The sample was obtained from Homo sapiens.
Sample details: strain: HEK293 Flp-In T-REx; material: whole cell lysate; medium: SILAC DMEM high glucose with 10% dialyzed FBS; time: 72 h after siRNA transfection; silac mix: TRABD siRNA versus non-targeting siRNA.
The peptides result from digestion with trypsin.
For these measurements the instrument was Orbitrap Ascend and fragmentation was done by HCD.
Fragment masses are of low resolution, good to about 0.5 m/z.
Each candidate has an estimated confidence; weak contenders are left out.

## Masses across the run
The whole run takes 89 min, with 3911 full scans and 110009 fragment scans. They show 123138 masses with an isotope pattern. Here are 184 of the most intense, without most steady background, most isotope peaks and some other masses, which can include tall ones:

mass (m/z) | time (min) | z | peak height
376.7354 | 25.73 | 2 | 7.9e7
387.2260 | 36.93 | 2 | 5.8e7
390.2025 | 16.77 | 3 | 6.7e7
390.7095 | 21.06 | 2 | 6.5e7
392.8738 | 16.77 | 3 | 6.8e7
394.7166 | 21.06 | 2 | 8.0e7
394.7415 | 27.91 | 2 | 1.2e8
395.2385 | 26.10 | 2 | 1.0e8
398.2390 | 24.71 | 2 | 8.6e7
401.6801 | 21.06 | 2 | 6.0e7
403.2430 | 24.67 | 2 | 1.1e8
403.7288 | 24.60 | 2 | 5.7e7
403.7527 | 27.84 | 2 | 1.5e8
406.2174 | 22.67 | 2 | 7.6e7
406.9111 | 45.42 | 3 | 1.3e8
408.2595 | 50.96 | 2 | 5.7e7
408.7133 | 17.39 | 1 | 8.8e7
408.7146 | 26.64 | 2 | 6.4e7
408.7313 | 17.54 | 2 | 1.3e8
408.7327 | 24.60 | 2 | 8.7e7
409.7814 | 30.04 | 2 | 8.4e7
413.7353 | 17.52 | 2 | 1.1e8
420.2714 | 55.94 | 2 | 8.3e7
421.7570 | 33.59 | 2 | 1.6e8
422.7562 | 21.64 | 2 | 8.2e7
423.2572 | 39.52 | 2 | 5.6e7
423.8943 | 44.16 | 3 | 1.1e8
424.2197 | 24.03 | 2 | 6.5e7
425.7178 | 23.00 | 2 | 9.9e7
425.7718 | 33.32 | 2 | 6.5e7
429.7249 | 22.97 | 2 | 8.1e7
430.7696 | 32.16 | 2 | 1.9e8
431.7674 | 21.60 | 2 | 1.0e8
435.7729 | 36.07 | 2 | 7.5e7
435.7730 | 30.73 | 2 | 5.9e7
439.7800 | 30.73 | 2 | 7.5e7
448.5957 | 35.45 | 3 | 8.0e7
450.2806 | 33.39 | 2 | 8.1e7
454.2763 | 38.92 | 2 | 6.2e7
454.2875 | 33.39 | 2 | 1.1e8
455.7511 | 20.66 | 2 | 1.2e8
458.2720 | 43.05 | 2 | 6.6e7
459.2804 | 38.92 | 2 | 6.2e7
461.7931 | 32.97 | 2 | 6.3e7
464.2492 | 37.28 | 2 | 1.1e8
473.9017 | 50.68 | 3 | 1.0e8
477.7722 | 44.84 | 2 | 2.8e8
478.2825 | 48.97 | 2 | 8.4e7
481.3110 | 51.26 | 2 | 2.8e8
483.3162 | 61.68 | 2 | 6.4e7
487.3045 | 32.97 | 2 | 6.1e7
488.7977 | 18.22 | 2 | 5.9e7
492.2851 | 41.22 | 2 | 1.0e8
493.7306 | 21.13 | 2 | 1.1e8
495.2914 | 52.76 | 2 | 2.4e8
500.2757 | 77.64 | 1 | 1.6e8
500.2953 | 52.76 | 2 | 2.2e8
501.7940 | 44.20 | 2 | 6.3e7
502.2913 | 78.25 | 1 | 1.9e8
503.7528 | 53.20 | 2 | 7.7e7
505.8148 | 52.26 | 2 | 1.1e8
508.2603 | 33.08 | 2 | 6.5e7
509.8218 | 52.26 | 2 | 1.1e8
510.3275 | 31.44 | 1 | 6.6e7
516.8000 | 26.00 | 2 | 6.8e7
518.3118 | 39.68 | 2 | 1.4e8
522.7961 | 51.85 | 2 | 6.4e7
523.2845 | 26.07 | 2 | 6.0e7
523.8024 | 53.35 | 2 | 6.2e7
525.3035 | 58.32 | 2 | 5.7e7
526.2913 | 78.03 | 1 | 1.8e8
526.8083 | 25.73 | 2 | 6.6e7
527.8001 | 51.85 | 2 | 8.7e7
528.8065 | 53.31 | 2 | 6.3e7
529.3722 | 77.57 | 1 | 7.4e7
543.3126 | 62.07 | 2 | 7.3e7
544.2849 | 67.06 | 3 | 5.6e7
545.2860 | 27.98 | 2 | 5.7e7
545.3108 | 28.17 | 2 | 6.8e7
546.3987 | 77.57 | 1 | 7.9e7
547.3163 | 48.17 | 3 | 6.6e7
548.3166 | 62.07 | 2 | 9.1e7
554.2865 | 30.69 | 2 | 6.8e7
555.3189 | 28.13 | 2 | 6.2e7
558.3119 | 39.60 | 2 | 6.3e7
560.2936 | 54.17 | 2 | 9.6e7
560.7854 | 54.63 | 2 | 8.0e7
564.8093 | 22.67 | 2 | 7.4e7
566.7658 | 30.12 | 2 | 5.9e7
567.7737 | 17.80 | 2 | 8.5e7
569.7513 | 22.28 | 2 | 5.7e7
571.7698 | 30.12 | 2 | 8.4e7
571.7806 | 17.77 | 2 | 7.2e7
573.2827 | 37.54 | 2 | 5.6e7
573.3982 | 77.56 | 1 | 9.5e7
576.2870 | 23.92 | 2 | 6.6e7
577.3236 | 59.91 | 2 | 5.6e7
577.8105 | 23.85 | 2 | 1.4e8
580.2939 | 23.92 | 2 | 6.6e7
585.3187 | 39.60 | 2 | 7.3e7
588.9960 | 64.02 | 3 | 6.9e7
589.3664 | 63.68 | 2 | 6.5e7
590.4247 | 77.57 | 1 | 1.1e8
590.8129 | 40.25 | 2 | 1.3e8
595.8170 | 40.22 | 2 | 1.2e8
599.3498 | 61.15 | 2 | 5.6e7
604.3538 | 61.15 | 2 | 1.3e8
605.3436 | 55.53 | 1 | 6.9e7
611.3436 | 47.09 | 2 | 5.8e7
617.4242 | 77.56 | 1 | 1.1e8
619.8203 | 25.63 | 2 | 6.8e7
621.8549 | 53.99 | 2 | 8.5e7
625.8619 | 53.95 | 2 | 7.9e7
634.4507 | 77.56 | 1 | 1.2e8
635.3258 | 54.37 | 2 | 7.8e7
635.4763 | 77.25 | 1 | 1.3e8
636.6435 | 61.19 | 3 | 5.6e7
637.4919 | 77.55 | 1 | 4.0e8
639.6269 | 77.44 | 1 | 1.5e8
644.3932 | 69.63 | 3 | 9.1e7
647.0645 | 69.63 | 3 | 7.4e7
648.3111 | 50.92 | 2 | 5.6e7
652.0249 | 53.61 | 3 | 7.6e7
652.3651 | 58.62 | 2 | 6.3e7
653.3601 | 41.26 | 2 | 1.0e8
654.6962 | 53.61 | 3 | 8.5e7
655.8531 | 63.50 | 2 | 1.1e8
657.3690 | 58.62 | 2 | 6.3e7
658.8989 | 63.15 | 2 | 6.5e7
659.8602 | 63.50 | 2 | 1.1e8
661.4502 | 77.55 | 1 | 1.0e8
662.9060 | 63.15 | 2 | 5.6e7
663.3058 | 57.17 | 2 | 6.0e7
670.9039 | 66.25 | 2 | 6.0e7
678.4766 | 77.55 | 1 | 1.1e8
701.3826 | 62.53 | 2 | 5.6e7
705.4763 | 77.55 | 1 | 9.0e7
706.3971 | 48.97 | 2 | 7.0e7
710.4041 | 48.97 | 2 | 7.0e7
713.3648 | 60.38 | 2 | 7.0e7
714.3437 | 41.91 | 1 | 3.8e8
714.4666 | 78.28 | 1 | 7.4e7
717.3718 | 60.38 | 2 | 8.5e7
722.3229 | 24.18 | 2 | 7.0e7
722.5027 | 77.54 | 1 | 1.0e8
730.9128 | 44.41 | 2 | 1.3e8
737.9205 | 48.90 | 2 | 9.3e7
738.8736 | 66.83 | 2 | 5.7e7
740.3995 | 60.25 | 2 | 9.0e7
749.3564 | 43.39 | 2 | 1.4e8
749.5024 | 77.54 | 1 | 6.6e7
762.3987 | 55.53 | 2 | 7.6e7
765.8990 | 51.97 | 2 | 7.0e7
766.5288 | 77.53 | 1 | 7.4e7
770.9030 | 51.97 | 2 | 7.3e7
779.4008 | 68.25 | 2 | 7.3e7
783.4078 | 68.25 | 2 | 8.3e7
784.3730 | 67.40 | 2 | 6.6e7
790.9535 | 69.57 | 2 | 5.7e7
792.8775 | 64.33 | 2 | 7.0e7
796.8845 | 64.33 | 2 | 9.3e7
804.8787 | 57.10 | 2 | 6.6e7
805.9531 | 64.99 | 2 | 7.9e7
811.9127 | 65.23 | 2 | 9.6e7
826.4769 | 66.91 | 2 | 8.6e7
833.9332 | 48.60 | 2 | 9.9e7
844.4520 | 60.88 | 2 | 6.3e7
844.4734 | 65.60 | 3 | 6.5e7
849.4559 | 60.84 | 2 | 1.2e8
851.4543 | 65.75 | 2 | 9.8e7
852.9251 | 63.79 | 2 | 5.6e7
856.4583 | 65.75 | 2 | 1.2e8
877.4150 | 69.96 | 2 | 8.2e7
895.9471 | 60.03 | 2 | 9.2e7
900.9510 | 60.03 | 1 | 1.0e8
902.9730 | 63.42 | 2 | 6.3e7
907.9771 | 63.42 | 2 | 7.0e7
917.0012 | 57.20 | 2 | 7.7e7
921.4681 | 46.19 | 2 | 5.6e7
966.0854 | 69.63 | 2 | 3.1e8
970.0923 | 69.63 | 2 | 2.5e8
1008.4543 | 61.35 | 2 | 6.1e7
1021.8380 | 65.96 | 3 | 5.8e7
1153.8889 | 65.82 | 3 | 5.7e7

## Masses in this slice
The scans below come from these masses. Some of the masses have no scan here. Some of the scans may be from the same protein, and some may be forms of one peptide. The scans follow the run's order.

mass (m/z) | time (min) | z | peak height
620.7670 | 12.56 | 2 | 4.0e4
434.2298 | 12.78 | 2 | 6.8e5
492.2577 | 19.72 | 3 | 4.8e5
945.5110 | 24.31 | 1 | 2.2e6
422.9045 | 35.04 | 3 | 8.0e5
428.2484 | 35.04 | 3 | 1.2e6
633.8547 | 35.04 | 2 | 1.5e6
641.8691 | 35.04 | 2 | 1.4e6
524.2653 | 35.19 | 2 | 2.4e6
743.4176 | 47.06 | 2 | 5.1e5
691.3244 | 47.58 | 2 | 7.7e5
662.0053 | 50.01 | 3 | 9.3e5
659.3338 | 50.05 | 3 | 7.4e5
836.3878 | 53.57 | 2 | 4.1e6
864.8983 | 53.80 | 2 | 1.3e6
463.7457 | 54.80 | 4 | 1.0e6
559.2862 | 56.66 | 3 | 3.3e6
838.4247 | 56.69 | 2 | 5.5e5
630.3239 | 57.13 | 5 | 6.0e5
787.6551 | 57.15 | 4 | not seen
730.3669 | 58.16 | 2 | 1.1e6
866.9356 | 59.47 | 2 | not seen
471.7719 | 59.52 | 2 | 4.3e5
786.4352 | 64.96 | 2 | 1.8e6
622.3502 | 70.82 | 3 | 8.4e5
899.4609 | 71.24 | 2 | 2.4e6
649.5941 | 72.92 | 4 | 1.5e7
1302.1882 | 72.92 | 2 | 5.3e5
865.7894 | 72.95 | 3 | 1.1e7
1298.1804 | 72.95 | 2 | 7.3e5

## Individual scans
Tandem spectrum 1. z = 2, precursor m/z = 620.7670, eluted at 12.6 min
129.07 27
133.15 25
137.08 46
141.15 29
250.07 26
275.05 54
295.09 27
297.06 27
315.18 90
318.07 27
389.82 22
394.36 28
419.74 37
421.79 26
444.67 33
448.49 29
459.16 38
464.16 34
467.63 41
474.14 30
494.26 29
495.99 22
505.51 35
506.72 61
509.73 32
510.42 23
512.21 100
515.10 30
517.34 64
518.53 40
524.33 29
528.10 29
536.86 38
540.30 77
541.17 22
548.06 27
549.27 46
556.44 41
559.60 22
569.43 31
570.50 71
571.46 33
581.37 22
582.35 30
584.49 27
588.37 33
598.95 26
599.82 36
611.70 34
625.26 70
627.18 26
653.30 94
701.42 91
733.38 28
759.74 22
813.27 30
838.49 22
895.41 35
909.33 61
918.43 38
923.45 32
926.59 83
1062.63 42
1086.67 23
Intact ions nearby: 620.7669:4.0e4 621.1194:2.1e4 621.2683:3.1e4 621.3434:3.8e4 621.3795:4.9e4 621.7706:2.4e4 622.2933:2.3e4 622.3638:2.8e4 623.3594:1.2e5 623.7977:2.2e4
Proposed sequence: C[Carbamidomethyl]GGAGHIASDC[Carbamidomethyl]K[Label:13C(6)15N(2)]
Match probability: 99%
Source protein: Splicing factor 1 (SF1, Q15637)
Assigned peaks:
653.30 → b7
701.42 → y6
315.18 → y2
926.59 → b10
540.30 → b6
517.34 → y4
275.05 → b3
137.08 → y1-H2O
419.74 → y7 2+
895.41 → y8
611.70 → p-H2O 2+
588.37 → y5
448.49 → y8 2+
318.07 → a4
297.06 → y2-H2O
133.15 → a1
1086.67 → b11
541.17 → b6 isotope
838.49 → y7

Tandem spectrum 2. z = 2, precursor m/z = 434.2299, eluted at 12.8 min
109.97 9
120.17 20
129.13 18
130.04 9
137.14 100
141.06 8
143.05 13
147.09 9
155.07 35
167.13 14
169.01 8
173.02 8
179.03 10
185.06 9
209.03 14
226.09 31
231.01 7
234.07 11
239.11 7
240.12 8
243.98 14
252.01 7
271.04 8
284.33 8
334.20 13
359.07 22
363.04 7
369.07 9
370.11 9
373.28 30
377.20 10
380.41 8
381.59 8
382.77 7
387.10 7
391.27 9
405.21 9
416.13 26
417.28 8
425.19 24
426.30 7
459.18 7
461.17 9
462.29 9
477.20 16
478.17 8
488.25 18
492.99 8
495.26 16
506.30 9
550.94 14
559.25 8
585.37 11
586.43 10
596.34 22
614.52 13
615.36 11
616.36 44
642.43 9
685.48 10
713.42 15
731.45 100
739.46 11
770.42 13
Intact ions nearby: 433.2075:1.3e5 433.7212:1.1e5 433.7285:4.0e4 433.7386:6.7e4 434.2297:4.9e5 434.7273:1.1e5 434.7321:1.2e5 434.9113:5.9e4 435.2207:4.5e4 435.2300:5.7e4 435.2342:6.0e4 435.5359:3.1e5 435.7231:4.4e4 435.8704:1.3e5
Proposed sequence: K[Label:13C(6)15N(2)]DGADFAK[Label:13C(6)15N(2)]
Match probability: 99%
Source protein: Fructose-bisphosphate aldolase A (ALDOA, P04075) (or a close relative)
Assigned peaks:
137.14 → y1-H2O
731.45 → y7
616.36 → y6
155.07 → y1
226.09 → y2
373.28 → y3
425.19 → p-H2O 2+
120.17 → imm. F
488.25 → y4
495.26 → b5
477.20 → b5-H2O
713.42 → b7
234.07 → b2-H2O
642.43 → b6
559.25 → y5

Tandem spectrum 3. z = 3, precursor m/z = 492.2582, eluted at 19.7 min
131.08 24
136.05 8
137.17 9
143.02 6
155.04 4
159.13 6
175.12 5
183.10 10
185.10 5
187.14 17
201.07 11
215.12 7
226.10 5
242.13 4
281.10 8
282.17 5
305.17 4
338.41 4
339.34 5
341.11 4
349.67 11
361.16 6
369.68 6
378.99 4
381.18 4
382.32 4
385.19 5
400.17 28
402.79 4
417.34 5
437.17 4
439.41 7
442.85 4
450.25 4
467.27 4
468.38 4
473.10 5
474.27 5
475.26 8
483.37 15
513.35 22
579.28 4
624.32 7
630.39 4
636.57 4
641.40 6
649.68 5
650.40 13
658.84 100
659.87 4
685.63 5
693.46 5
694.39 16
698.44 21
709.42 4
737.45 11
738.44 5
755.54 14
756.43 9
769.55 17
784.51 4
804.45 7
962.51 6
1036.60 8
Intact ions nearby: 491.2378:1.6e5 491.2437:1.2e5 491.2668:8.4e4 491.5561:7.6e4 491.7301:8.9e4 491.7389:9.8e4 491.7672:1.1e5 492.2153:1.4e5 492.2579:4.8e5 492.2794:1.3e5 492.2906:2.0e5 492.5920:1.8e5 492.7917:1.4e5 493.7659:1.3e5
Proposed sequence: SAGGR[Label:13C(6)15N(4)]PGSGPQLGTGR[Label:13C(6)15N(4)]
Match probability: 99%
Source protein: PDZ domain-containing protein GIPC1 (GIPC1, O14908)
Assigned peaks:
658.84 → y14 2+
400.17 → y4
131.08 → a2
513.35 → y5
694.39 → y15 2+
737.45 → b9
137.17 → b4 2+
1036.60 → y11
439.41 → b5
962.51 → b11
159.13 → b2
641.40 → y6
185.10 → y1
630.39 → y13 2+
242.13 → y2

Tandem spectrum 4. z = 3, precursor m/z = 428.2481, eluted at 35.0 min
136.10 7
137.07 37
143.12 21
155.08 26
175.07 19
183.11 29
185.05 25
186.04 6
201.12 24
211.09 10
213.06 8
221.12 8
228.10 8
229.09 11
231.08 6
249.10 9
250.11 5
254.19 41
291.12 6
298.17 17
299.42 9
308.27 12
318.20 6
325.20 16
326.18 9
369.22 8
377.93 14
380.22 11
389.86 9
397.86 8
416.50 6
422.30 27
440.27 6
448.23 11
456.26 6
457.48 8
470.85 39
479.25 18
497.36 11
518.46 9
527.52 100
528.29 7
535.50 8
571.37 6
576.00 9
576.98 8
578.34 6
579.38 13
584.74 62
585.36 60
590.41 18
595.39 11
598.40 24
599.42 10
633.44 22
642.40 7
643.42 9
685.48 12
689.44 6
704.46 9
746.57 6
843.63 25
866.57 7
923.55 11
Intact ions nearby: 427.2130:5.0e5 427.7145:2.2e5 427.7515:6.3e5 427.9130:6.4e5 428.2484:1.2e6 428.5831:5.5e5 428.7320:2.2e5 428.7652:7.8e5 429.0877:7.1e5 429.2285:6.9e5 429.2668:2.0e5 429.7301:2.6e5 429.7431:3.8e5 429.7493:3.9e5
Proposed sequence: DPLNPIK[Label:13C(6)15N(2)]QDVK[Label:13C(6)15N(2)]
Match probability: 99%
Source protein: Inorganic pyrophosphatase (PPA1, Q15181)
Assigned peaks:
584.74 → y10 2+
254.19 → y2
137.07 → y1-H2O
155.08 → y1
185.05 → a2 or y3 2+
843.63 → y7
633.44 → y5
479.25 → y8 2+ or y4-H2O
298.17 → a3
308.27 → b3-H2O or y5-H2O 2+
497.36 → y4
369.22 → y3
213.06 → b2
440.27 → b4
746.57 → y6

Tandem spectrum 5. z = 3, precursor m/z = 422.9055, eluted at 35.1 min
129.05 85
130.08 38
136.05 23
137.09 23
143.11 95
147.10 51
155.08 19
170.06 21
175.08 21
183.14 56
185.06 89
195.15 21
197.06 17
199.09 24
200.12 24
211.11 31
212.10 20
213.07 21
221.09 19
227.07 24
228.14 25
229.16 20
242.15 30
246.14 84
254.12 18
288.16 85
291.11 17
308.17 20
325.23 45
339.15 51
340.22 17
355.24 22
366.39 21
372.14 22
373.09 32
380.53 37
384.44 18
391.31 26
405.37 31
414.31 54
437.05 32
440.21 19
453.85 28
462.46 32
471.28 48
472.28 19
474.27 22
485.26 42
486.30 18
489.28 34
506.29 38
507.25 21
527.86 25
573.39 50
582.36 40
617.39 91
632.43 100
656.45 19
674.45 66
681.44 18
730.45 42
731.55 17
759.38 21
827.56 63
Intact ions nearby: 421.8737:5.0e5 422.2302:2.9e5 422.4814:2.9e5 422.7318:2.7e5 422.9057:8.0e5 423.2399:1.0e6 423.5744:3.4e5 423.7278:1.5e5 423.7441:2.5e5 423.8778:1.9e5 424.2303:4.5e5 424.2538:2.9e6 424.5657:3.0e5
Relative to scan 4, the neutral mass is about 16.03 Da lighter. The peaks in common include scan 4's b2 and b4. Moved by the same mass: that scan's y5 to 617.39, y6 to 730.45, y7 to 827.56.
Proposed sequence: DPLNPIKQDVK
Match probability: 99%
Source protein: Inorganic pyrophosphatase (PPA1, Q15181)
Assigned peaks:
617.39 → y5
185.06 → a2
246.14 → y2
827.56 → y7
414.31 → y7 2+
147.10 → y1
471.28 → y8 2+
730.45 → y6
489.28 → y4
453.85 → b8 2+
228.14 → y2-H2O
527.86 → y9 2+
195.15 → b2-H2O
213.07 → b2
308.17 → b3-H2O
440.21 → b4
731.55 → y6 isotope

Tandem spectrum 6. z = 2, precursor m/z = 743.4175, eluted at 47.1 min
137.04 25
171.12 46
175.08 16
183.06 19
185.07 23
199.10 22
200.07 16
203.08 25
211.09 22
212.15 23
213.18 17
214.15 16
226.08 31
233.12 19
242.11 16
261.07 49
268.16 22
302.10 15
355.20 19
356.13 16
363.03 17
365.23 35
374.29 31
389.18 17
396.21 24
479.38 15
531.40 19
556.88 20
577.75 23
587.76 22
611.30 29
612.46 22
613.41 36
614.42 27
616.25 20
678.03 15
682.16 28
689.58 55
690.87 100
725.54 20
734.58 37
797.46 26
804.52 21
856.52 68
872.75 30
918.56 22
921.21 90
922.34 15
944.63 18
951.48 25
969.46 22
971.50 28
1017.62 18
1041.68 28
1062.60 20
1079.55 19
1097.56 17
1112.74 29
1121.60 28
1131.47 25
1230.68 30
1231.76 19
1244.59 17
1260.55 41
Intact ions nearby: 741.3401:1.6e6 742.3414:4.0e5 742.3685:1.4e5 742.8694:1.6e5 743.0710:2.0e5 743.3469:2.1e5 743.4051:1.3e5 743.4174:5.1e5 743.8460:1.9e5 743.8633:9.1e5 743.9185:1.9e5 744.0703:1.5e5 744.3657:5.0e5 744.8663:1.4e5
Proposed sequence: MEIATK[Label:13C(6)15N(2)]DPLNPIK[Label:13C(6)15N(2)]
Match probability: 99%
Source protein: Inorganic pyrophosphatase (PPA1, Q15181)
Assigned peaks:
689.58 → y6
261.07 → b2
734.58 → p-H2O 2+
613.41 → y11 2+
365.23 → y3
374.29 → b3
1112.74 → y10
1121.60 → b10
1041.68 → y9
797.46 → b7
268.16 → y2
804.52 → y7
556.88 → y10 2+
233.12 → a2
479.38 → y4
678.03 → y12 2+

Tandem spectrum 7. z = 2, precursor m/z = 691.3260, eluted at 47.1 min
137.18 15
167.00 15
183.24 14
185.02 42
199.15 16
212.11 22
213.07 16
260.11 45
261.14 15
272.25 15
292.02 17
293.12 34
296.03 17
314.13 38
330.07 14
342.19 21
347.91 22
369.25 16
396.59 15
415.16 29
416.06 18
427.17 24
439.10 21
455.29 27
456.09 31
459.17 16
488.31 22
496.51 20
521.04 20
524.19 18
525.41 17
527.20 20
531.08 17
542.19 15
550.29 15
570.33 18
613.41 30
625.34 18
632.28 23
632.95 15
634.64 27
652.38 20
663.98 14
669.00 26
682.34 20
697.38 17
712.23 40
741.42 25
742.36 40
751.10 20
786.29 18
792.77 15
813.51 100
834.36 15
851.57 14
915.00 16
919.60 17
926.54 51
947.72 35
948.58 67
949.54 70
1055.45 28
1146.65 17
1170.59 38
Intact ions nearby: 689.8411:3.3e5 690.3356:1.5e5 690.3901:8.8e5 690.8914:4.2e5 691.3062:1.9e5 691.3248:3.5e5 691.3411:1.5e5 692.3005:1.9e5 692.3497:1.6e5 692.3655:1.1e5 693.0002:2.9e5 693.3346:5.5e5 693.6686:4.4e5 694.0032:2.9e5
Proposed sequence: NPDELAEALDER[Label:13C(6)15N(4)]
Match probability: 99%
Source protein: PDZ domain-containing protein GIPC1 (GIPC1, O14908)
Assigned peaks:
813.51 → y7
926.54 → y8
185.02 → y1
742.36 → y6
1170.59 → y10
314.13 → y2
456.09 → b4
613.41 → y5
1055.45 → y9
212.11 → b2
439.10 → b4-NH3
682.34 → p-H2O 2+
524.19 → y4-H2O
542.19 → y4

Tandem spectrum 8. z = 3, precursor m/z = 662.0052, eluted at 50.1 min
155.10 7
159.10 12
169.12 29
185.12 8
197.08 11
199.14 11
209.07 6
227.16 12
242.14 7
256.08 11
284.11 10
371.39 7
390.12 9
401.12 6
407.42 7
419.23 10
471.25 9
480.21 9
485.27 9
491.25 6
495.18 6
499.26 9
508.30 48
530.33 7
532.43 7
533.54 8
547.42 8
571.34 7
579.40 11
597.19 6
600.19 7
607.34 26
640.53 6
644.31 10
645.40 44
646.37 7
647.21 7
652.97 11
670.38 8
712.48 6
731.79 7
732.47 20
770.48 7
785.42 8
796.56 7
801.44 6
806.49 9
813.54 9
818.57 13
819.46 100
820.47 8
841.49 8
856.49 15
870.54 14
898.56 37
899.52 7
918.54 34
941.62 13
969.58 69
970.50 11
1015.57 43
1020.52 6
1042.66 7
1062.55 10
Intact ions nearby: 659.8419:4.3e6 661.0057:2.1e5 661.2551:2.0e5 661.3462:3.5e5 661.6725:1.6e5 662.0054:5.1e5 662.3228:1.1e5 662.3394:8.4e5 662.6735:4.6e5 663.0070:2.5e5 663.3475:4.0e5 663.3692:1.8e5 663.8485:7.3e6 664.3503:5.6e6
Proposed sequence: LWAHVYAGAPVSSPEYTK[Label:13C(6)15N(2)]
Match probability: 99%
Source protein: Ubiquitin-conjugating enzyme E2 K (UBE2K, P61086)
Assigned peaks:
819.46 → y7
969.58 → b9
508.30 → b4 or y9 2+
645.40 → y5
1015.57 → y9
898.56 → b8
918.54 → y8
607.34 → b5
732.47 → y6
870.54 → a8
159.10 → imm. W
579.40 → a5
970.50 → b9 isotope
419.23 → y3
813.54 → a7
485.27 → b9 2+
820.47 → y7 isotope
670.38 → b13 2+
841.49 → b7
899.52 → b8 isotope
371.39 → b3
155.10 → y1
530.33 → y4-H2O
646.37 → y5 isotope
770.48 → b6
801.44 → y7-H2O

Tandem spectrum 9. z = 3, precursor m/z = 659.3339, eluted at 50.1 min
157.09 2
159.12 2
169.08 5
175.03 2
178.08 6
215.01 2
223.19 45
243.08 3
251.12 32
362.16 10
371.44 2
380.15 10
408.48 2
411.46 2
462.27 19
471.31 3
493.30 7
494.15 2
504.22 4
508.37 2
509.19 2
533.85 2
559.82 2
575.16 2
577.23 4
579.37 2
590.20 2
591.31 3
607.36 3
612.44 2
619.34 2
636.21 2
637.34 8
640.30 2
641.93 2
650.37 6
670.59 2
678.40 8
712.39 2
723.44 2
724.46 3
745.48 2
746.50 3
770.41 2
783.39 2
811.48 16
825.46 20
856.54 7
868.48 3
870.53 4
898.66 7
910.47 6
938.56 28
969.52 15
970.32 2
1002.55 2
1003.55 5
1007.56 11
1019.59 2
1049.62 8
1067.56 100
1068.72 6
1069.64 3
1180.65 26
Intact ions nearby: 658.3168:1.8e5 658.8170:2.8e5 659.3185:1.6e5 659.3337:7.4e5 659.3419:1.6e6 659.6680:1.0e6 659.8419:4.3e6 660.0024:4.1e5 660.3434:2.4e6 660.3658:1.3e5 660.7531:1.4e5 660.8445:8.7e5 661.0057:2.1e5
Against scan 8, the neutral mass is about 8.01 Da lighter. Shared peaks include that scan's b5, b6, b9 and b13 2+. Shifted by that mass: that scan's y5 to 637.34, y6 to 724.46, y7 to 811.48, y8 to 910.47, y9 to 1007.56.
Proposed sequence: LWAHVYAGAPVSSPEYTK
Match probability: 90%
Source protein: Ubiquitin-conjugating enzyme E2 K (UBE2K, P61086)
Assigned peaks:
811.48 → y7
969.52 → b9
1007.56 → y9
637.34 → y5
910.47 → y8
504.22 → y9 2+
870.53 → a8
724.46 → y6
607.36 → b5
508.37 → b4
533.85 → b10 2+
159.12 → imm. W
670.59 → b13 2+
619.34 → y5-H2O
770.41 → b6

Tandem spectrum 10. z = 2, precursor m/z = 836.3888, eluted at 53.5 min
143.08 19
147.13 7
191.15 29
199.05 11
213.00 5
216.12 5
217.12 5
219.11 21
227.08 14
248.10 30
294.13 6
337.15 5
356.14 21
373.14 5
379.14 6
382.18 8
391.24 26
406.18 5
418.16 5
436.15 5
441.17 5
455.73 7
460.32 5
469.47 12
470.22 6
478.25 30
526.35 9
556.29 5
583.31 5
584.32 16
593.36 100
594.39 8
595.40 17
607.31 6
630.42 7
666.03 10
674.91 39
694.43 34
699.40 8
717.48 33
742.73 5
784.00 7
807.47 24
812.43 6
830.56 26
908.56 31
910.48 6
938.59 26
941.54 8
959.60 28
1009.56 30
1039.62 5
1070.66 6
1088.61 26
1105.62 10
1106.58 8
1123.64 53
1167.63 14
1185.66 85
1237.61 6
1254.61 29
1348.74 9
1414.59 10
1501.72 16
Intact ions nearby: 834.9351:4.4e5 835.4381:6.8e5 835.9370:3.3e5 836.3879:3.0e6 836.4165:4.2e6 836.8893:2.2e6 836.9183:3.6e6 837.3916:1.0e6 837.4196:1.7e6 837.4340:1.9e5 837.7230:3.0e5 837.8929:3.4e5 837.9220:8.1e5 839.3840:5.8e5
Proposed sequence: GISC[Carbamidomethyl]MNTTLSESPFK
Match probability: 99%
Source protein: Inorganic pyrophosphatase (PPA1, Q15181)
Assigned peaks:
1123.64 → y10
694.43 → y6
908.56 → y8
1009.56 → y9
478.25 → y4
1254.61 → y11
391.24 → y3
807.47 → y7
143.08 → a2
1501.72 → y13
1414.59 → y12
1105.62 → y10-H2O
147.13 → y1
607.31 → y5
294.13 → y2
1237.61 → y11-NH3
460.32 → y4-H2O
418.16 → b4

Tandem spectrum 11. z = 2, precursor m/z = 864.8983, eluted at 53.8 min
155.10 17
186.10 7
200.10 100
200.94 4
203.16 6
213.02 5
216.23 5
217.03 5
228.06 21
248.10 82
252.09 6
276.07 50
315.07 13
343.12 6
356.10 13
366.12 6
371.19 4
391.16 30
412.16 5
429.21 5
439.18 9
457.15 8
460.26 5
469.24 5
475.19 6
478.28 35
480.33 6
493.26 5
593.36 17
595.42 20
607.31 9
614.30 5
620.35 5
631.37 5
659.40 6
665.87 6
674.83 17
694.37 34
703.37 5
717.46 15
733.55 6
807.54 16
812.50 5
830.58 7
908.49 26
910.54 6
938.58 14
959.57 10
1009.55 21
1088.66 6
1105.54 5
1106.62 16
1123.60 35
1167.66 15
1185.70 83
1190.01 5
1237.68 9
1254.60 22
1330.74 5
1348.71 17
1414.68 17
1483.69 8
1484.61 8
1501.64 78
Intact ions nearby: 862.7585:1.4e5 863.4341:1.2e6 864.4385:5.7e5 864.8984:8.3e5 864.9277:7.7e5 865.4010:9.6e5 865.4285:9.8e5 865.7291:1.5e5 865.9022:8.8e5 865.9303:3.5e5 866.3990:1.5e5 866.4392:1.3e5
Against scan 10, this peptide measures about 57.02 Da heavier. Recurring here: that scan's y6, y7, y8, y9, y10, y11, y12 and y13. Moved by the same mass: scan 10's b4 to 475.19.
Proposed sequence: [Carbamidomethyl]-GISC[Carbamidomethyl]MNTTLSESPFK
Match probability: 65%
Runners-up: anything else, probability 35%
Source protein: Inorganic pyrophosphatase (PPA1, Q15181), if the peptide is right
Assigned peaks:
200.10 → a2
1501.64 → y13
276.07 → y2-H2O
1123.60 → y10
478.28 → y4
694.37 → y6
391.16 → y3
908.49 → y8
1254.60 → y11
228.06 → b2
1009.55 → y9
1414.68 → y12
807.54 → y7
1106.62 → y10-NH3
315.07 → b3
1237.68 → y11-NH3
607.31 → y5
1484.61 → y13-NH3
457.15 → b4-H2O
1483.69 → y13-H2O
475.19 → b4
460.26 → y4-H2O
703.37 → b6-NH3

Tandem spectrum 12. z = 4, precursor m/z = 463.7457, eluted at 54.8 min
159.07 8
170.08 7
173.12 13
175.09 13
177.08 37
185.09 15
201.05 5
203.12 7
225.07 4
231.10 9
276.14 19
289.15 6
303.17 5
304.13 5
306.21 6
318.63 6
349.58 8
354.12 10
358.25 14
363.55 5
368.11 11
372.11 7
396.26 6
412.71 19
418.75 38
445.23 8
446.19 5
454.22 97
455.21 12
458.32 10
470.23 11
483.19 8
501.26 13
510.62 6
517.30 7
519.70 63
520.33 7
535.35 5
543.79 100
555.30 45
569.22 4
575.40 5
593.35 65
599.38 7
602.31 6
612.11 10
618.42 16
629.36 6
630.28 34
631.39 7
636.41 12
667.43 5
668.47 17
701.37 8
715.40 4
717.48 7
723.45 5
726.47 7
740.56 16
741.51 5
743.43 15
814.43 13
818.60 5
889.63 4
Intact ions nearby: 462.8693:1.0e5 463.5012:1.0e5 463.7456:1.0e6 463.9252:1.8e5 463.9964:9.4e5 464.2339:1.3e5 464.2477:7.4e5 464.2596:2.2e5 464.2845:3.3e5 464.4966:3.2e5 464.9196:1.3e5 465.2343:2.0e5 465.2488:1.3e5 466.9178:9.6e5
Proposed sequence: FSHEEIAMATVTALR[Label:13C(6)15N(4)]R[Label:13C(6)15N(4)]
Match probability: 99%
Source protein: Fructose-bisphosphate aldolase A (ALDOA, P04075)
Assigned peaks:
454.22 → y8 2+
519.70 → y9 2+
555.30 → y10 2+
418.75 → y7 2+
630.28 → b5
618.42 → y5-H2O
743.43 → b6
185.09 → y1
814.43 → b7
501.26 → b4
636.41 → y5
612.11 → y11 2+
354.12 → b3-H2O
483.19 → b4-H2O
631.39 → b5 isotope
717.48 → y6-H2O
602.31 → a5
535.35 → y4
818.60 → y7-H2O
715.40 → a6
889.63 → y8-H2O

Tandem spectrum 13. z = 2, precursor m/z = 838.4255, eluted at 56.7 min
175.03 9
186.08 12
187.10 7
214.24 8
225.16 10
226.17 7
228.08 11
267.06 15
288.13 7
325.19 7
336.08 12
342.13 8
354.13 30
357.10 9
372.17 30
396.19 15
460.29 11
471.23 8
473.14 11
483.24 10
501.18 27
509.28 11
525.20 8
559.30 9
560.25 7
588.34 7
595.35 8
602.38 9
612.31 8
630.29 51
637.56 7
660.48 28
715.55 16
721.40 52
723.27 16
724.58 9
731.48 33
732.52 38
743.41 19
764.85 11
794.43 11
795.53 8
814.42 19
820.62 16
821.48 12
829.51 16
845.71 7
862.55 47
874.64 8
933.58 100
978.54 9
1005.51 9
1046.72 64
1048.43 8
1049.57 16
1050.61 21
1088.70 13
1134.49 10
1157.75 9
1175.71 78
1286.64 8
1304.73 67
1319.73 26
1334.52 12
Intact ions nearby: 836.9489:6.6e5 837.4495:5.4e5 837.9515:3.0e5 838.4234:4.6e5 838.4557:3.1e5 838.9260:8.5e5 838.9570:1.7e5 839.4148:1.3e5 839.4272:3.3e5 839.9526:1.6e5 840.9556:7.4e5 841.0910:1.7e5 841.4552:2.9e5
Relative to scan 12, this peptide measures about 176.12 Da lighter. The peaks in common include that scan's b4, b5, b6 and b7. Shifted by that mass: that scan's y5 to 460.29 (y4 here).
Proposed sequence: FSHEEIAMATVTALR
Match probability: 99%
Source protein: Fructose-bisphosphate aldolase A (ALDOA, P04075)
Assigned peaks:
933.58 → y9
1175.71 → y11
1304.73 → y12
1046.72 → y10
721.40 → y13 2+
630.29 → b5
862.55 → y8
731.48 → y7
372.17 → b3
354.13 → b3-H2O
660.48 → y6
501.18 → b4
814.42 → b7
743.41 → b6
829.51 → p-H2O 2+
460.29 → y4
764.85 → y14 2+
483.24 → b4-H2O
175.03 → y1
602.38 → a5
559.30 → y5 or b10 2+
612.31 → b5-H2O
588.34 → y11 2+
288.13 → y2

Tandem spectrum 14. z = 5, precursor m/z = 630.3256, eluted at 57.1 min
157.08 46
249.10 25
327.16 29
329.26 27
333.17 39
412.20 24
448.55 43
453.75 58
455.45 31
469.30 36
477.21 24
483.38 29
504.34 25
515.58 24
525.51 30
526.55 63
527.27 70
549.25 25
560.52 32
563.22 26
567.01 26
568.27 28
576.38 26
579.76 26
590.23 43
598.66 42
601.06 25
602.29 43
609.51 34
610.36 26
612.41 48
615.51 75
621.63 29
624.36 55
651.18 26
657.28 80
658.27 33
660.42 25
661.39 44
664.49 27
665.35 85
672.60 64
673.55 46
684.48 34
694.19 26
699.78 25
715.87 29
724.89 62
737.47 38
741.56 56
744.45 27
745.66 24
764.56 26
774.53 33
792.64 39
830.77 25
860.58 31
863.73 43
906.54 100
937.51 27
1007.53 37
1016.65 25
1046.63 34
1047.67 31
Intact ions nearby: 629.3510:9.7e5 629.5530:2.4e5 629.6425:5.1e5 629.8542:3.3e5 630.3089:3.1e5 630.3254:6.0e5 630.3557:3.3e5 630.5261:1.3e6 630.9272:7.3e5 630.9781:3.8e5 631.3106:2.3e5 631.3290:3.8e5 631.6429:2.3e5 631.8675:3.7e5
Proposed sequence: ALSDHHIYLEGTLLK[Label:13C(6)15N(2)]PNMVTPGHAC[Carbamidomethyl]TQK[Label:13C(6)15N(2)]
Match probability: 90%
Source protein: Fructose-bisphosphate aldolase A (ALDOA, P04075)
Assigned peaks:
906.54 → y8
657.28 → y18 3+
615.51 → y5
157.08 → a2
661.39 → b6
1007.53 → y9
469.30 → b8 2+
774.53 → b7
937.51 → b8
567.01 → y15 3+
504.34 → y9 2+

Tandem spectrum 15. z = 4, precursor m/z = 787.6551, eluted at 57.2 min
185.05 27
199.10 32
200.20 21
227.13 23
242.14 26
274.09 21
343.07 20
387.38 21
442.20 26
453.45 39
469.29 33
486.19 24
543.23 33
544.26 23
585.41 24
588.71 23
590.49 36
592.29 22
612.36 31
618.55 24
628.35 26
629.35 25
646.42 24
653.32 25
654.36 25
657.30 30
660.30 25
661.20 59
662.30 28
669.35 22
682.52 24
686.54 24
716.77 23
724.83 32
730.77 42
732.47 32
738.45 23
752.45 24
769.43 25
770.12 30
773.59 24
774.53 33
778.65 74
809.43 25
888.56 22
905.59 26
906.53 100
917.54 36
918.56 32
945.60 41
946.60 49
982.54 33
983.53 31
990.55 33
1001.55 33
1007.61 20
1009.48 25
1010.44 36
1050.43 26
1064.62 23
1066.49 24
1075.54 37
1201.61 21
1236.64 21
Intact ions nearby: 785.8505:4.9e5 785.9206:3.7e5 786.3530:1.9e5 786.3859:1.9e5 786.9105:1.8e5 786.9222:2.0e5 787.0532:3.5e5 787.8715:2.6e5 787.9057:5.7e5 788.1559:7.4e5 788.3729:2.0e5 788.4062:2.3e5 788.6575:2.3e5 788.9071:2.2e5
The same neutral mass as scan 14, at another charge and at about the same time. Shared peaks include that scan's b6, b7, b8 2+, y8, y9 and y18 3+.
Proposed sequence: ALSDHHIYLEGTLLK[Label:13C(6)15N(2)]PNMVTPGHAC[Carbamidomethyl]TQK[Label:13C(6)15N(2)]
Match probability: 99%
Source protein: Fructose-bisphosphate aldolase A (ALDOA, P04075)
Assigned peaks:
906.53 → y8
661.20 → b6
590.49 → b10 2+
774.53 → b7
469.29 → b8 2+
657.30 → y18 3+
662.30 → b6 isotope
185.05 → b2
1050.43 → b9
809.43 → y7
773.59 → b14-H2O 2+
752.45 → y6
669.35 → b12 2+
888.56 → y8-H2O
387.38 → b4
1236.64 → b11
1007.61 → y9

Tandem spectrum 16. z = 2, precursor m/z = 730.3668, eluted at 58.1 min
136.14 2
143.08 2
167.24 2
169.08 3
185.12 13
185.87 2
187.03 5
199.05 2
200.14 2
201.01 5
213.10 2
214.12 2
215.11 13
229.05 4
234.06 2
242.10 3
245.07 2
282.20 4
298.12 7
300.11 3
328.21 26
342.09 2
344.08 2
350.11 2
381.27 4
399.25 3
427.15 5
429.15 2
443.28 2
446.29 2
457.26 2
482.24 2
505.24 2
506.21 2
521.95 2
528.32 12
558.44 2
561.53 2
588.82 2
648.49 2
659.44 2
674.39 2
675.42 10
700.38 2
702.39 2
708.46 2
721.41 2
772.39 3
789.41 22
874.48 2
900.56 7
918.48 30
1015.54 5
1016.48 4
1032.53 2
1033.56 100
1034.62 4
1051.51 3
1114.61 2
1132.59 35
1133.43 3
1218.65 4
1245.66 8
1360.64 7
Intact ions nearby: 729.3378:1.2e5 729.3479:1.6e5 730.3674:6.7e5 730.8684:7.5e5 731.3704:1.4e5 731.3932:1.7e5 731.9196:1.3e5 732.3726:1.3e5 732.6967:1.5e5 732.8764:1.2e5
Proposed sequence: VDLVDENFTELR[Label:13C(6)15N(4)]
Match probability: 99%
Source protein: Ubiquitin-conjugating enzyme E2 K (UBE2K, P61086)
Assigned peaks:
1033.56 → y8
1132.59 → y9
918.48 → y7
328.21 → b3
789.41 → y6
215.11 → b2
185.12 → y1
528.32 → y4
675.42 → y5
1245.66 → y10
298.12 → y2
1360.64 → y11
900.56 → y7-H2O
187.03 → a2
1034.62 → y8 isotope
772.39 → y6-NH3
1133.43 → y9 isotope
300.11 → a3
399.25 → a4
721.41 → p-H2O 2+

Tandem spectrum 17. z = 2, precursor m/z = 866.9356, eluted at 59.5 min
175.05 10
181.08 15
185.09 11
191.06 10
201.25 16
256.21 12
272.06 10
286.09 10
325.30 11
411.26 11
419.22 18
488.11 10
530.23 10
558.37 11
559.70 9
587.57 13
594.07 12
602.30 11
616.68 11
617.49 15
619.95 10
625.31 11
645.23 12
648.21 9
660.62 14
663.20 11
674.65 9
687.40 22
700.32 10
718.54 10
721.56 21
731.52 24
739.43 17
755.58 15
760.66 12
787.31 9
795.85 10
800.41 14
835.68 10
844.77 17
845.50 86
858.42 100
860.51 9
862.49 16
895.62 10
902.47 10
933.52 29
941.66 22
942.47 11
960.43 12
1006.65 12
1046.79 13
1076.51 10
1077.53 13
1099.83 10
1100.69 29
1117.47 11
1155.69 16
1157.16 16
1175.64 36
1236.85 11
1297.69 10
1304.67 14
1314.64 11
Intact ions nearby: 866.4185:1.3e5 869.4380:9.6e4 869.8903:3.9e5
Relative to scan 13, the neutral mass is about 57.02 Da heavier. Shared peaks include that scan's y6, y7, y8, y9, y10, y11, y12 and y13 2+. Moved by the same mass: that scan's b4 to 558.37, b5 to 687.40, b6 to 800.41.
Proposed sequence: [Carbamidomethyl]-FSHEEIAMATVTALR
Match probability: 65%
Runners-up: anything else, probability 35%
Source protein: Fructose-bisphosphate aldolase A (ALDOA, P04075), if the peptide is right
Assigned peaks:
858.42 → p-H2O 2+
845.50 → y8-NH3
1175.64 → y11
933.52 → y9
731.52 → y7
687.40 → b5
721.56 → y13 2+
862.49 → y8
800.41 → b6
1304.67 → y12
660.62 → y6
1046.79 → y10
558.37 → b4
411.26 → b3-H2O
530.23 → a4
175.05 → y1

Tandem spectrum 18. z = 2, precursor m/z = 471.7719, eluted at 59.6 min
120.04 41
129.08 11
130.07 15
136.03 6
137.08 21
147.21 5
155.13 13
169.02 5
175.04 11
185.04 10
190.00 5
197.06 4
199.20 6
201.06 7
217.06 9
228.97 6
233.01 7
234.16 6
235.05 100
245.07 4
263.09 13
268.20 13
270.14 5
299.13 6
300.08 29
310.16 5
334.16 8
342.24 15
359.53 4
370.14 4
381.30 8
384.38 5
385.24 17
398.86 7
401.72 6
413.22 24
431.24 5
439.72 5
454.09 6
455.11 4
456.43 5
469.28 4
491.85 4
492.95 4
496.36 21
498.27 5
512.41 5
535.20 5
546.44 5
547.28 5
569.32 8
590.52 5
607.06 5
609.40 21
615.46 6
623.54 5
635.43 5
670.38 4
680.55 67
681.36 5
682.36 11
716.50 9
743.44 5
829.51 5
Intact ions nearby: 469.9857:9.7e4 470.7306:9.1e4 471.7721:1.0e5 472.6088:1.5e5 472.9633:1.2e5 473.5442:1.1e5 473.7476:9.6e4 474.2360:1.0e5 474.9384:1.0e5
Proposed sequence: DFAIDIIK[Label:13C(6)15N(2)]
Match probability: 99%
Source protein: Inorganic pyrophosphatase (PPA1, Q15181)
Assigned peaks:
235.05 → a2
680.55 → y6
120.04 → imm. F
609.40 → y5
137.08 → y1-H2O
496.36 → y4
155.13 → y1
263.09 → b2
268.20 → y2
381.30 → y3
334.16 → b3
681.36 → y6 isotope
245.07 → b2-H2O

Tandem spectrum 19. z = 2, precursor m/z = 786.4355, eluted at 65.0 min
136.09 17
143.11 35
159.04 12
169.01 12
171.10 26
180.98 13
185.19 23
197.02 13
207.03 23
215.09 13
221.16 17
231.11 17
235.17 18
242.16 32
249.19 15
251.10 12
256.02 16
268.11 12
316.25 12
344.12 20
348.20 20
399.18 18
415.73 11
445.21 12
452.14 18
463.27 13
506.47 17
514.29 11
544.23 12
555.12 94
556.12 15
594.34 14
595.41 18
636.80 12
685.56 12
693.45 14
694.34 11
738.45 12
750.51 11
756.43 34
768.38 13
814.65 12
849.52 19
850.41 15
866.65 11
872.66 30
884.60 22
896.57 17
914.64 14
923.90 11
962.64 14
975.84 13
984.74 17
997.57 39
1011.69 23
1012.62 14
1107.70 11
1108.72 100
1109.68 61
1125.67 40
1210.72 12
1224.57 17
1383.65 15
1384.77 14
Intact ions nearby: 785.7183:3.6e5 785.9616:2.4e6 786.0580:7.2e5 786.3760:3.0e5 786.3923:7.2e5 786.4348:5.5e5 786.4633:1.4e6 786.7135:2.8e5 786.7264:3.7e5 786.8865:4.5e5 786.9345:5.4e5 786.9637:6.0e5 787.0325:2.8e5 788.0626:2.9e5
Proposed sequence: AYIVQLQIEDLTR[Label:13C(6)15N(4)]
Match probability: 99%
Source protein: Splicing factor 1 (SF1, Q15637)
Assigned peaks:
1125.67 → y9
997.57 → y8
756.43 → y6
185.19 → y1
884.60 → y7
348.20 → b3
399.18 → y3
235.17 → b2
136.09 → imm. Y
738.45 → y6-H2O
514.29 → y4

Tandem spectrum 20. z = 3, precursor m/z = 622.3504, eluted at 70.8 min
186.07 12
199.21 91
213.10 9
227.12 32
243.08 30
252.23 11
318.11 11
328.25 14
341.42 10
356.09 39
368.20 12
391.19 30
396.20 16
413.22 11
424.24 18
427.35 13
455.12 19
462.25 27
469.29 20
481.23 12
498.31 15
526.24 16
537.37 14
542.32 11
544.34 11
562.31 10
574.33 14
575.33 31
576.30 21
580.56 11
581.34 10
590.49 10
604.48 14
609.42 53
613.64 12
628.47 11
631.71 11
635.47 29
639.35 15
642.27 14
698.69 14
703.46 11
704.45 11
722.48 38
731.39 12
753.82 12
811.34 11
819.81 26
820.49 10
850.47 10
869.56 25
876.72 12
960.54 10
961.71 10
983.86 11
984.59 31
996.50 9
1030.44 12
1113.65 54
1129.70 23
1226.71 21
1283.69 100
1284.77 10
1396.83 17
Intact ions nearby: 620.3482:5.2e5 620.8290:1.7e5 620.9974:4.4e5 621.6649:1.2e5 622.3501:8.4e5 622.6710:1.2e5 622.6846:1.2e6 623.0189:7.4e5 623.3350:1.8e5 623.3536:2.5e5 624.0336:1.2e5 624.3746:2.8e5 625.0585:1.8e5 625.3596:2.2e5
Proposed sequence: LLGGQIGLEDFIFAHVK[Label:13C(6)15N(2)]
Match probability: 95%
Source protein: PDZ domain-containing protein GIPC1 (GIPC1, O14908) (or a close relative)
Assigned peaks:
1283.69 → y11
199.21 → a2
1113.65 → y9
609.42 → y5
722.48 → y6
227.12 → b2
984.59 → y8
391.19 → y3
462.25 → y4
869.56 → y7
1226.71 → y10
469.29 → b5
1396.83 → y12
639.35 → b7
642.27 → y11 2+
876.72 → y16 2+
1284.77 → y11 isotope
996.50 → b10

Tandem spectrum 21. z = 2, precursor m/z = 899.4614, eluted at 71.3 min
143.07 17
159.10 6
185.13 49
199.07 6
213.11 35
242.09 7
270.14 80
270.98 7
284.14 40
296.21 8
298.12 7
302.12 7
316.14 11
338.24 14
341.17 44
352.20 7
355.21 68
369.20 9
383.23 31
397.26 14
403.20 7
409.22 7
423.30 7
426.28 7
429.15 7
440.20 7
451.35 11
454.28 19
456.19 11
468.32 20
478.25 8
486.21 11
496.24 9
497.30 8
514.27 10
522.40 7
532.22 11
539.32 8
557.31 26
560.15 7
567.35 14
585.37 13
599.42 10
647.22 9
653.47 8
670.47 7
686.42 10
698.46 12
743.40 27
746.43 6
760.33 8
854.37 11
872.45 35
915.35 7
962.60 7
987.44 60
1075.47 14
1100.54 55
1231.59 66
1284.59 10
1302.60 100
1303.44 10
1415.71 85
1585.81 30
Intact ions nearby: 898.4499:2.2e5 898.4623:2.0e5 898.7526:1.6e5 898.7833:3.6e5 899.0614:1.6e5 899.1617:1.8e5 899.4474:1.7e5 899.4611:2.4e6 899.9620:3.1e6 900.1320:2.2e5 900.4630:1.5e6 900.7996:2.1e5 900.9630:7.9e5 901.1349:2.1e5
Proposed sequence: VLGILAMIDEGETDWK[Label:13C(6)15N(2)]
Match probability: 99%
Source protein: Inorganic pyrophosphatase (PPA1, Q15181)
Assigned peaks:
1302.60 → y11
1415.71 → y12
270.14 → b3
355.21 → a4
1231.59 → y10
987.44 → y8
1100.54 → y9
185.13 → a2
341.17 → y2
872.45 → y7
213.11 → b2
383.23 → b4
1585.81 → y14
743.40 → y6
557.31 → y4
468.32 → a5
567.35 → b6
698.46 → b7
456.19 → y3
854.37 → y7-H2O
686.42 → y5
1303.44 → y11 isotope
1284.59 → y11-H2O
496.24 → b5
539.32 → y4-H2O
478.25 → b5-H2O
242.09 → a3
670.47 → a7
159.10 → imm. W

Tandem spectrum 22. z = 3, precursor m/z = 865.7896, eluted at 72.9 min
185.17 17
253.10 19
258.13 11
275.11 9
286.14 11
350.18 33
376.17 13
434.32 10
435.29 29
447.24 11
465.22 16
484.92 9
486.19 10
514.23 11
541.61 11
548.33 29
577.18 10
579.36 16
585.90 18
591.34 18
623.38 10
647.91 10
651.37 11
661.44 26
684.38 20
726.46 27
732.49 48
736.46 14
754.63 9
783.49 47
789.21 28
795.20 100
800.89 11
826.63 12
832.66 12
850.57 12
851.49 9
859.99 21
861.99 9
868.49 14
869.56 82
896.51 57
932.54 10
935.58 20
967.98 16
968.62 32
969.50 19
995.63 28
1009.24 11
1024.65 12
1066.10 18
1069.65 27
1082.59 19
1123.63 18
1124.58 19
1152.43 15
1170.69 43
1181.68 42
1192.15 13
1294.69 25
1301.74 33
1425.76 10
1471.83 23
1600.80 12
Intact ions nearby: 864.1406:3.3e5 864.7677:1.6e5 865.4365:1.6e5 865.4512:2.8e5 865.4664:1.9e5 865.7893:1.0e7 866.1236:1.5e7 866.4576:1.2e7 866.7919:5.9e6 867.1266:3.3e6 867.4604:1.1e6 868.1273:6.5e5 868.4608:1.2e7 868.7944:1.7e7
Proposed sequence: VIHDNFGIVEGLMTTVHAITATQK
Match probability: 99%
Source protein: Glyceraldehyde-3-phosphate dehydrogenase (GAPDH, P04406)
Assigned peaks:
795.20 → y22 3+
869.56 → y8
896.51 → b8
732.49 → y7
783.49 → b7
1170.69 → y11
1181.68 → b11
350.18 → b3
1301.74 → y12
968.62 → y9
548.33 → y5
995.63 → b9
1069.65 → y10
726.46 → b6
661.44 → y6
1294.69 → b12
1471.83 → y14
859.99 → p-H2O 3+
935.58 → y18 2+
1124.58 → b10
969.50 → y9 isotope
1066.10 → y20 2+ or b20-H2O 2+
1123.63 → y21 2+
585.90 → y11 2+
591.34 → b11 2+
185.17 → a2
465.22 → b4
967.98 → b18 2+
579.36 → b5
736.46 → y14 2+
868.49 → a8
1192.15 → y22 2+
376.17 → y3
1600.80 → y15
850.57 → y16 2+
1024.65 → b19 2+
1009.24 → y19 2+
651.37 → y12 2+
447.24 → y4 or b4-H2O
800.89 → y15 2+
1425.76 → b13
932.54 → b17 2+
647.91 → b12 2+
275.11 → y2 or y5 2+
484.92 → y9 2+

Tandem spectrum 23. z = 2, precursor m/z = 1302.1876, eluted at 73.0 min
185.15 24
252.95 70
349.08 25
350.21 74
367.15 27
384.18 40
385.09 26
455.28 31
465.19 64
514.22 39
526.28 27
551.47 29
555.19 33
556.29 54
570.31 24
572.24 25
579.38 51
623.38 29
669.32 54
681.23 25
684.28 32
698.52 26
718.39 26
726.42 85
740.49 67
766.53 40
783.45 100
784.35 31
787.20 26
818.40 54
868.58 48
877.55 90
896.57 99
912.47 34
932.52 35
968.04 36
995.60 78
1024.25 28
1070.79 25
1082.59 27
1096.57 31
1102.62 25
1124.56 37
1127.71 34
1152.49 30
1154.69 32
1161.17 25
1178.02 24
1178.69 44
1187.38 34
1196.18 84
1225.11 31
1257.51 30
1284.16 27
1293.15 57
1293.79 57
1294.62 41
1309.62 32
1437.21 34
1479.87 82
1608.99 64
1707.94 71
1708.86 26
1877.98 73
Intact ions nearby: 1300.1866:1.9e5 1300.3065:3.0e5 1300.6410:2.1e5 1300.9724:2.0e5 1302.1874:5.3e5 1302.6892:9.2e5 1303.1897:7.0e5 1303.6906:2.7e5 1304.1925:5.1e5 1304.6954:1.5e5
Compared with scan 22, this peptide measures about 8.01 Da heavier. Recurring here: that scan's b5, b6, b7, b8, b9, b10, b17 2+ and b18 2+. Moved by the same mass: scan 22's y3 to 384.18, y5 to 556.29, y6 to 669.32, y7 to 740.49, y8 to 877.55.
Proposed sequence: VIHDNFGIVEGLMTTVHAITATQK[Label:13C(6)15N(2)]
Match probability: 99%
Source protein: Glyceraldehyde-3-phosphate dehydrogenase (GAPDH, P04406)
Assigned peaks:
783.45 → b7
896.57 → b8
877.55 → y8
726.42 → b6
1196.18 → y22 2+
1479.87 → y14
995.60 → b9
350.21 → b3
1877.98 → y18
1707.94 → y16
740.49 → y7
1608.99 → y15
465.19 → b4
1293.15 → p-H2O 2+
556.29 → y5
669.32 → y6
579.38 → b5
1178.69 → y11
384.18 → y3
1124.56 → b10
968.04 → b18 2+
932.52 → b17 2+
1127.71 → y21 2+
1309.62 → y12
455.28 → y4
784.35 → b7 isotope
551.47 → a5
367.15 → y3-NH3
698.52 → a6
1161.17 → b22 2+
185.15 → a2

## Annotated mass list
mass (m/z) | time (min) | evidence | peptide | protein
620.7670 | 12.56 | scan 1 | C[Carbamidomethyl]GGAGHIASDC[Carbamidomethyl]K[Label:13C(6)15N(2)] | SF1
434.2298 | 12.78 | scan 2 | K[Label:13C(6)15N(2)]DGADFAK[Label:13C(6)15N(2)] | ALDOA (or a close relative)
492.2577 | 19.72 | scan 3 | SAGGR[Label:13C(6)15N(4)]PGSGPQLGTGR[Label:13C(6)15N(4)] | GIPC1
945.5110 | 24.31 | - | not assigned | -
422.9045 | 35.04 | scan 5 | DPLNPIKQDVK | PPA1
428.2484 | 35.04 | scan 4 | DPLNPIK[Label:13C(6)15N(2)]QDVK[Label:13C(6)15N(2)] | PPA1
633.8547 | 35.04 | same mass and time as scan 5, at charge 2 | DPLNPIKQDVK | PPA1
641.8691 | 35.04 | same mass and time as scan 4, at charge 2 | DPLNPIK[Label:13C(6)15N(2)]QDVK[Label:13C(6)15N(2)] | PPA1
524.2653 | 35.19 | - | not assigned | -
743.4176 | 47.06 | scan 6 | MEIATK[Label:13C(6)15N(2)]DPLNPIK[Label:13C(6)15N(2)] | PPA1
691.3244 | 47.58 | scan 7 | NPDELAEALDER[Label:13C(6)15N(4)] | GIPC1
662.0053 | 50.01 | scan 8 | LWAHVYAGAPVSSPEYTK[Label:13C(6)15N(2)] | UBE2K
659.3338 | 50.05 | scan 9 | LWAHVYAGAPVSSPEYTK | UBE2K
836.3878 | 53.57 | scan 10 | GISC[Carbamidomethyl]MNTTLSESPFK | PPA1
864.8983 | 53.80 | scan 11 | [Carbamidomethyl]-GISC[Carbamidomethyl]MNTTLSESPFK (uncertain) | PPA1, if the peptide is right
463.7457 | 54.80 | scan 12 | FSHEEIAMATVTALR[Label:13C(6)15N(4)]R[Label:13C(6)15N(4)] | ALDOA
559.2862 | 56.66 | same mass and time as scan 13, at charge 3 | FSHEEIAMATVTALR | ALDOA
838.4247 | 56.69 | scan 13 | FSHEEIAMATVTALR | ALDOA
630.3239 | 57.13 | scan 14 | ALSDHHIYLEGTLLK[Label:13C(6)15N(2)]PNMVTPGHAC[Carbamidomethyl]TQK[Label:13C(6)15N(2)] | ALDOA
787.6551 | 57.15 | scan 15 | ALSDHHIYLEGTLLK[Label:13C(6)15N(2)]PNMVTPGHAC[Carbamidomethyl]TQK[Label:13C(6)15N(2)] | ALDOA
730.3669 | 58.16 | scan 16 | VDLVDENFTELR[Label:13C(6)15N(4)] | UBE2K
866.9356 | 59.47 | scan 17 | [Carbamidomethyl]-FSHEEIAMATVTALR (uncertain) | ALDOA, if the peptide is right
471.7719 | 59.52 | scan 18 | DFAIDIIK[Label:13C(6)15N(2)] | PPA1
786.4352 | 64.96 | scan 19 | AYIVQLQIEDLTR[Label:13C(6)15N(4)] | SF1
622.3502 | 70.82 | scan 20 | LLGGQIGLEDFIFAHVK[Label:13C(6)15N(2)] | GIPC1 (or a close relative)
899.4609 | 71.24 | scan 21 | VLGILAMIDEGETDWK[Label:13C(6)15N(2)] | PPA1
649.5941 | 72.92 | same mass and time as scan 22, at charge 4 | VIHDNFGIVEGLMTTVHAITATQK | GAPDH
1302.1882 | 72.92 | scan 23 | VIHDNFGIVEGLMTTVHAITATQK[Label:13C(6)15N(2)] | GAPDH
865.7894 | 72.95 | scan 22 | VIHDNFGIVEGLMTTVHAITATQK | GAPDH
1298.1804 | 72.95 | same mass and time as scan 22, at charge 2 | VIHDNFGIVEGLMTTVHAITATQK | GAPDH

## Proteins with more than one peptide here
- Scans 1 and 19: 2 peptides of Splicing factor 1 (SF1, Q15637). These scans cover residues 51-63 and 282-293 of its 639 residues.
- Scans 2, 12, 13, 14 and 15: 4 peptides of Fructose-bisphosphate aldolase A (ALDOA, P04075). These scans cover residues 140-147 and 216-259 of its 364 residues. 1 of the peptides could also come from a close relative. Scan 17 may belong here too.
- Scans 3, 7 and 20: 3 peptides of PDZ domain-containing protein GIPC1 (GIPC1, O14908). These scans cover residues 112-128, 225-240 and 296-307 of its 333 residues. 1 of the peptides could also come from a close relative.
- Scans 4, 5, 6, 10, 18 and 21: 5 peptides of Inorganic pyrophosphatase (PPA1, Q15181). These scans cover residues 58-74, 140-155, 214-221 and 239-253 of its 289 residues. Scan 11 may belong here too.
- Scans 8, 9 and 16: 2 peptides of Ubiquitin-conjugating enzyme E2 K (UBE2K, P61086). These scans cover residues 29-40 and 147-164 of its 200 residues.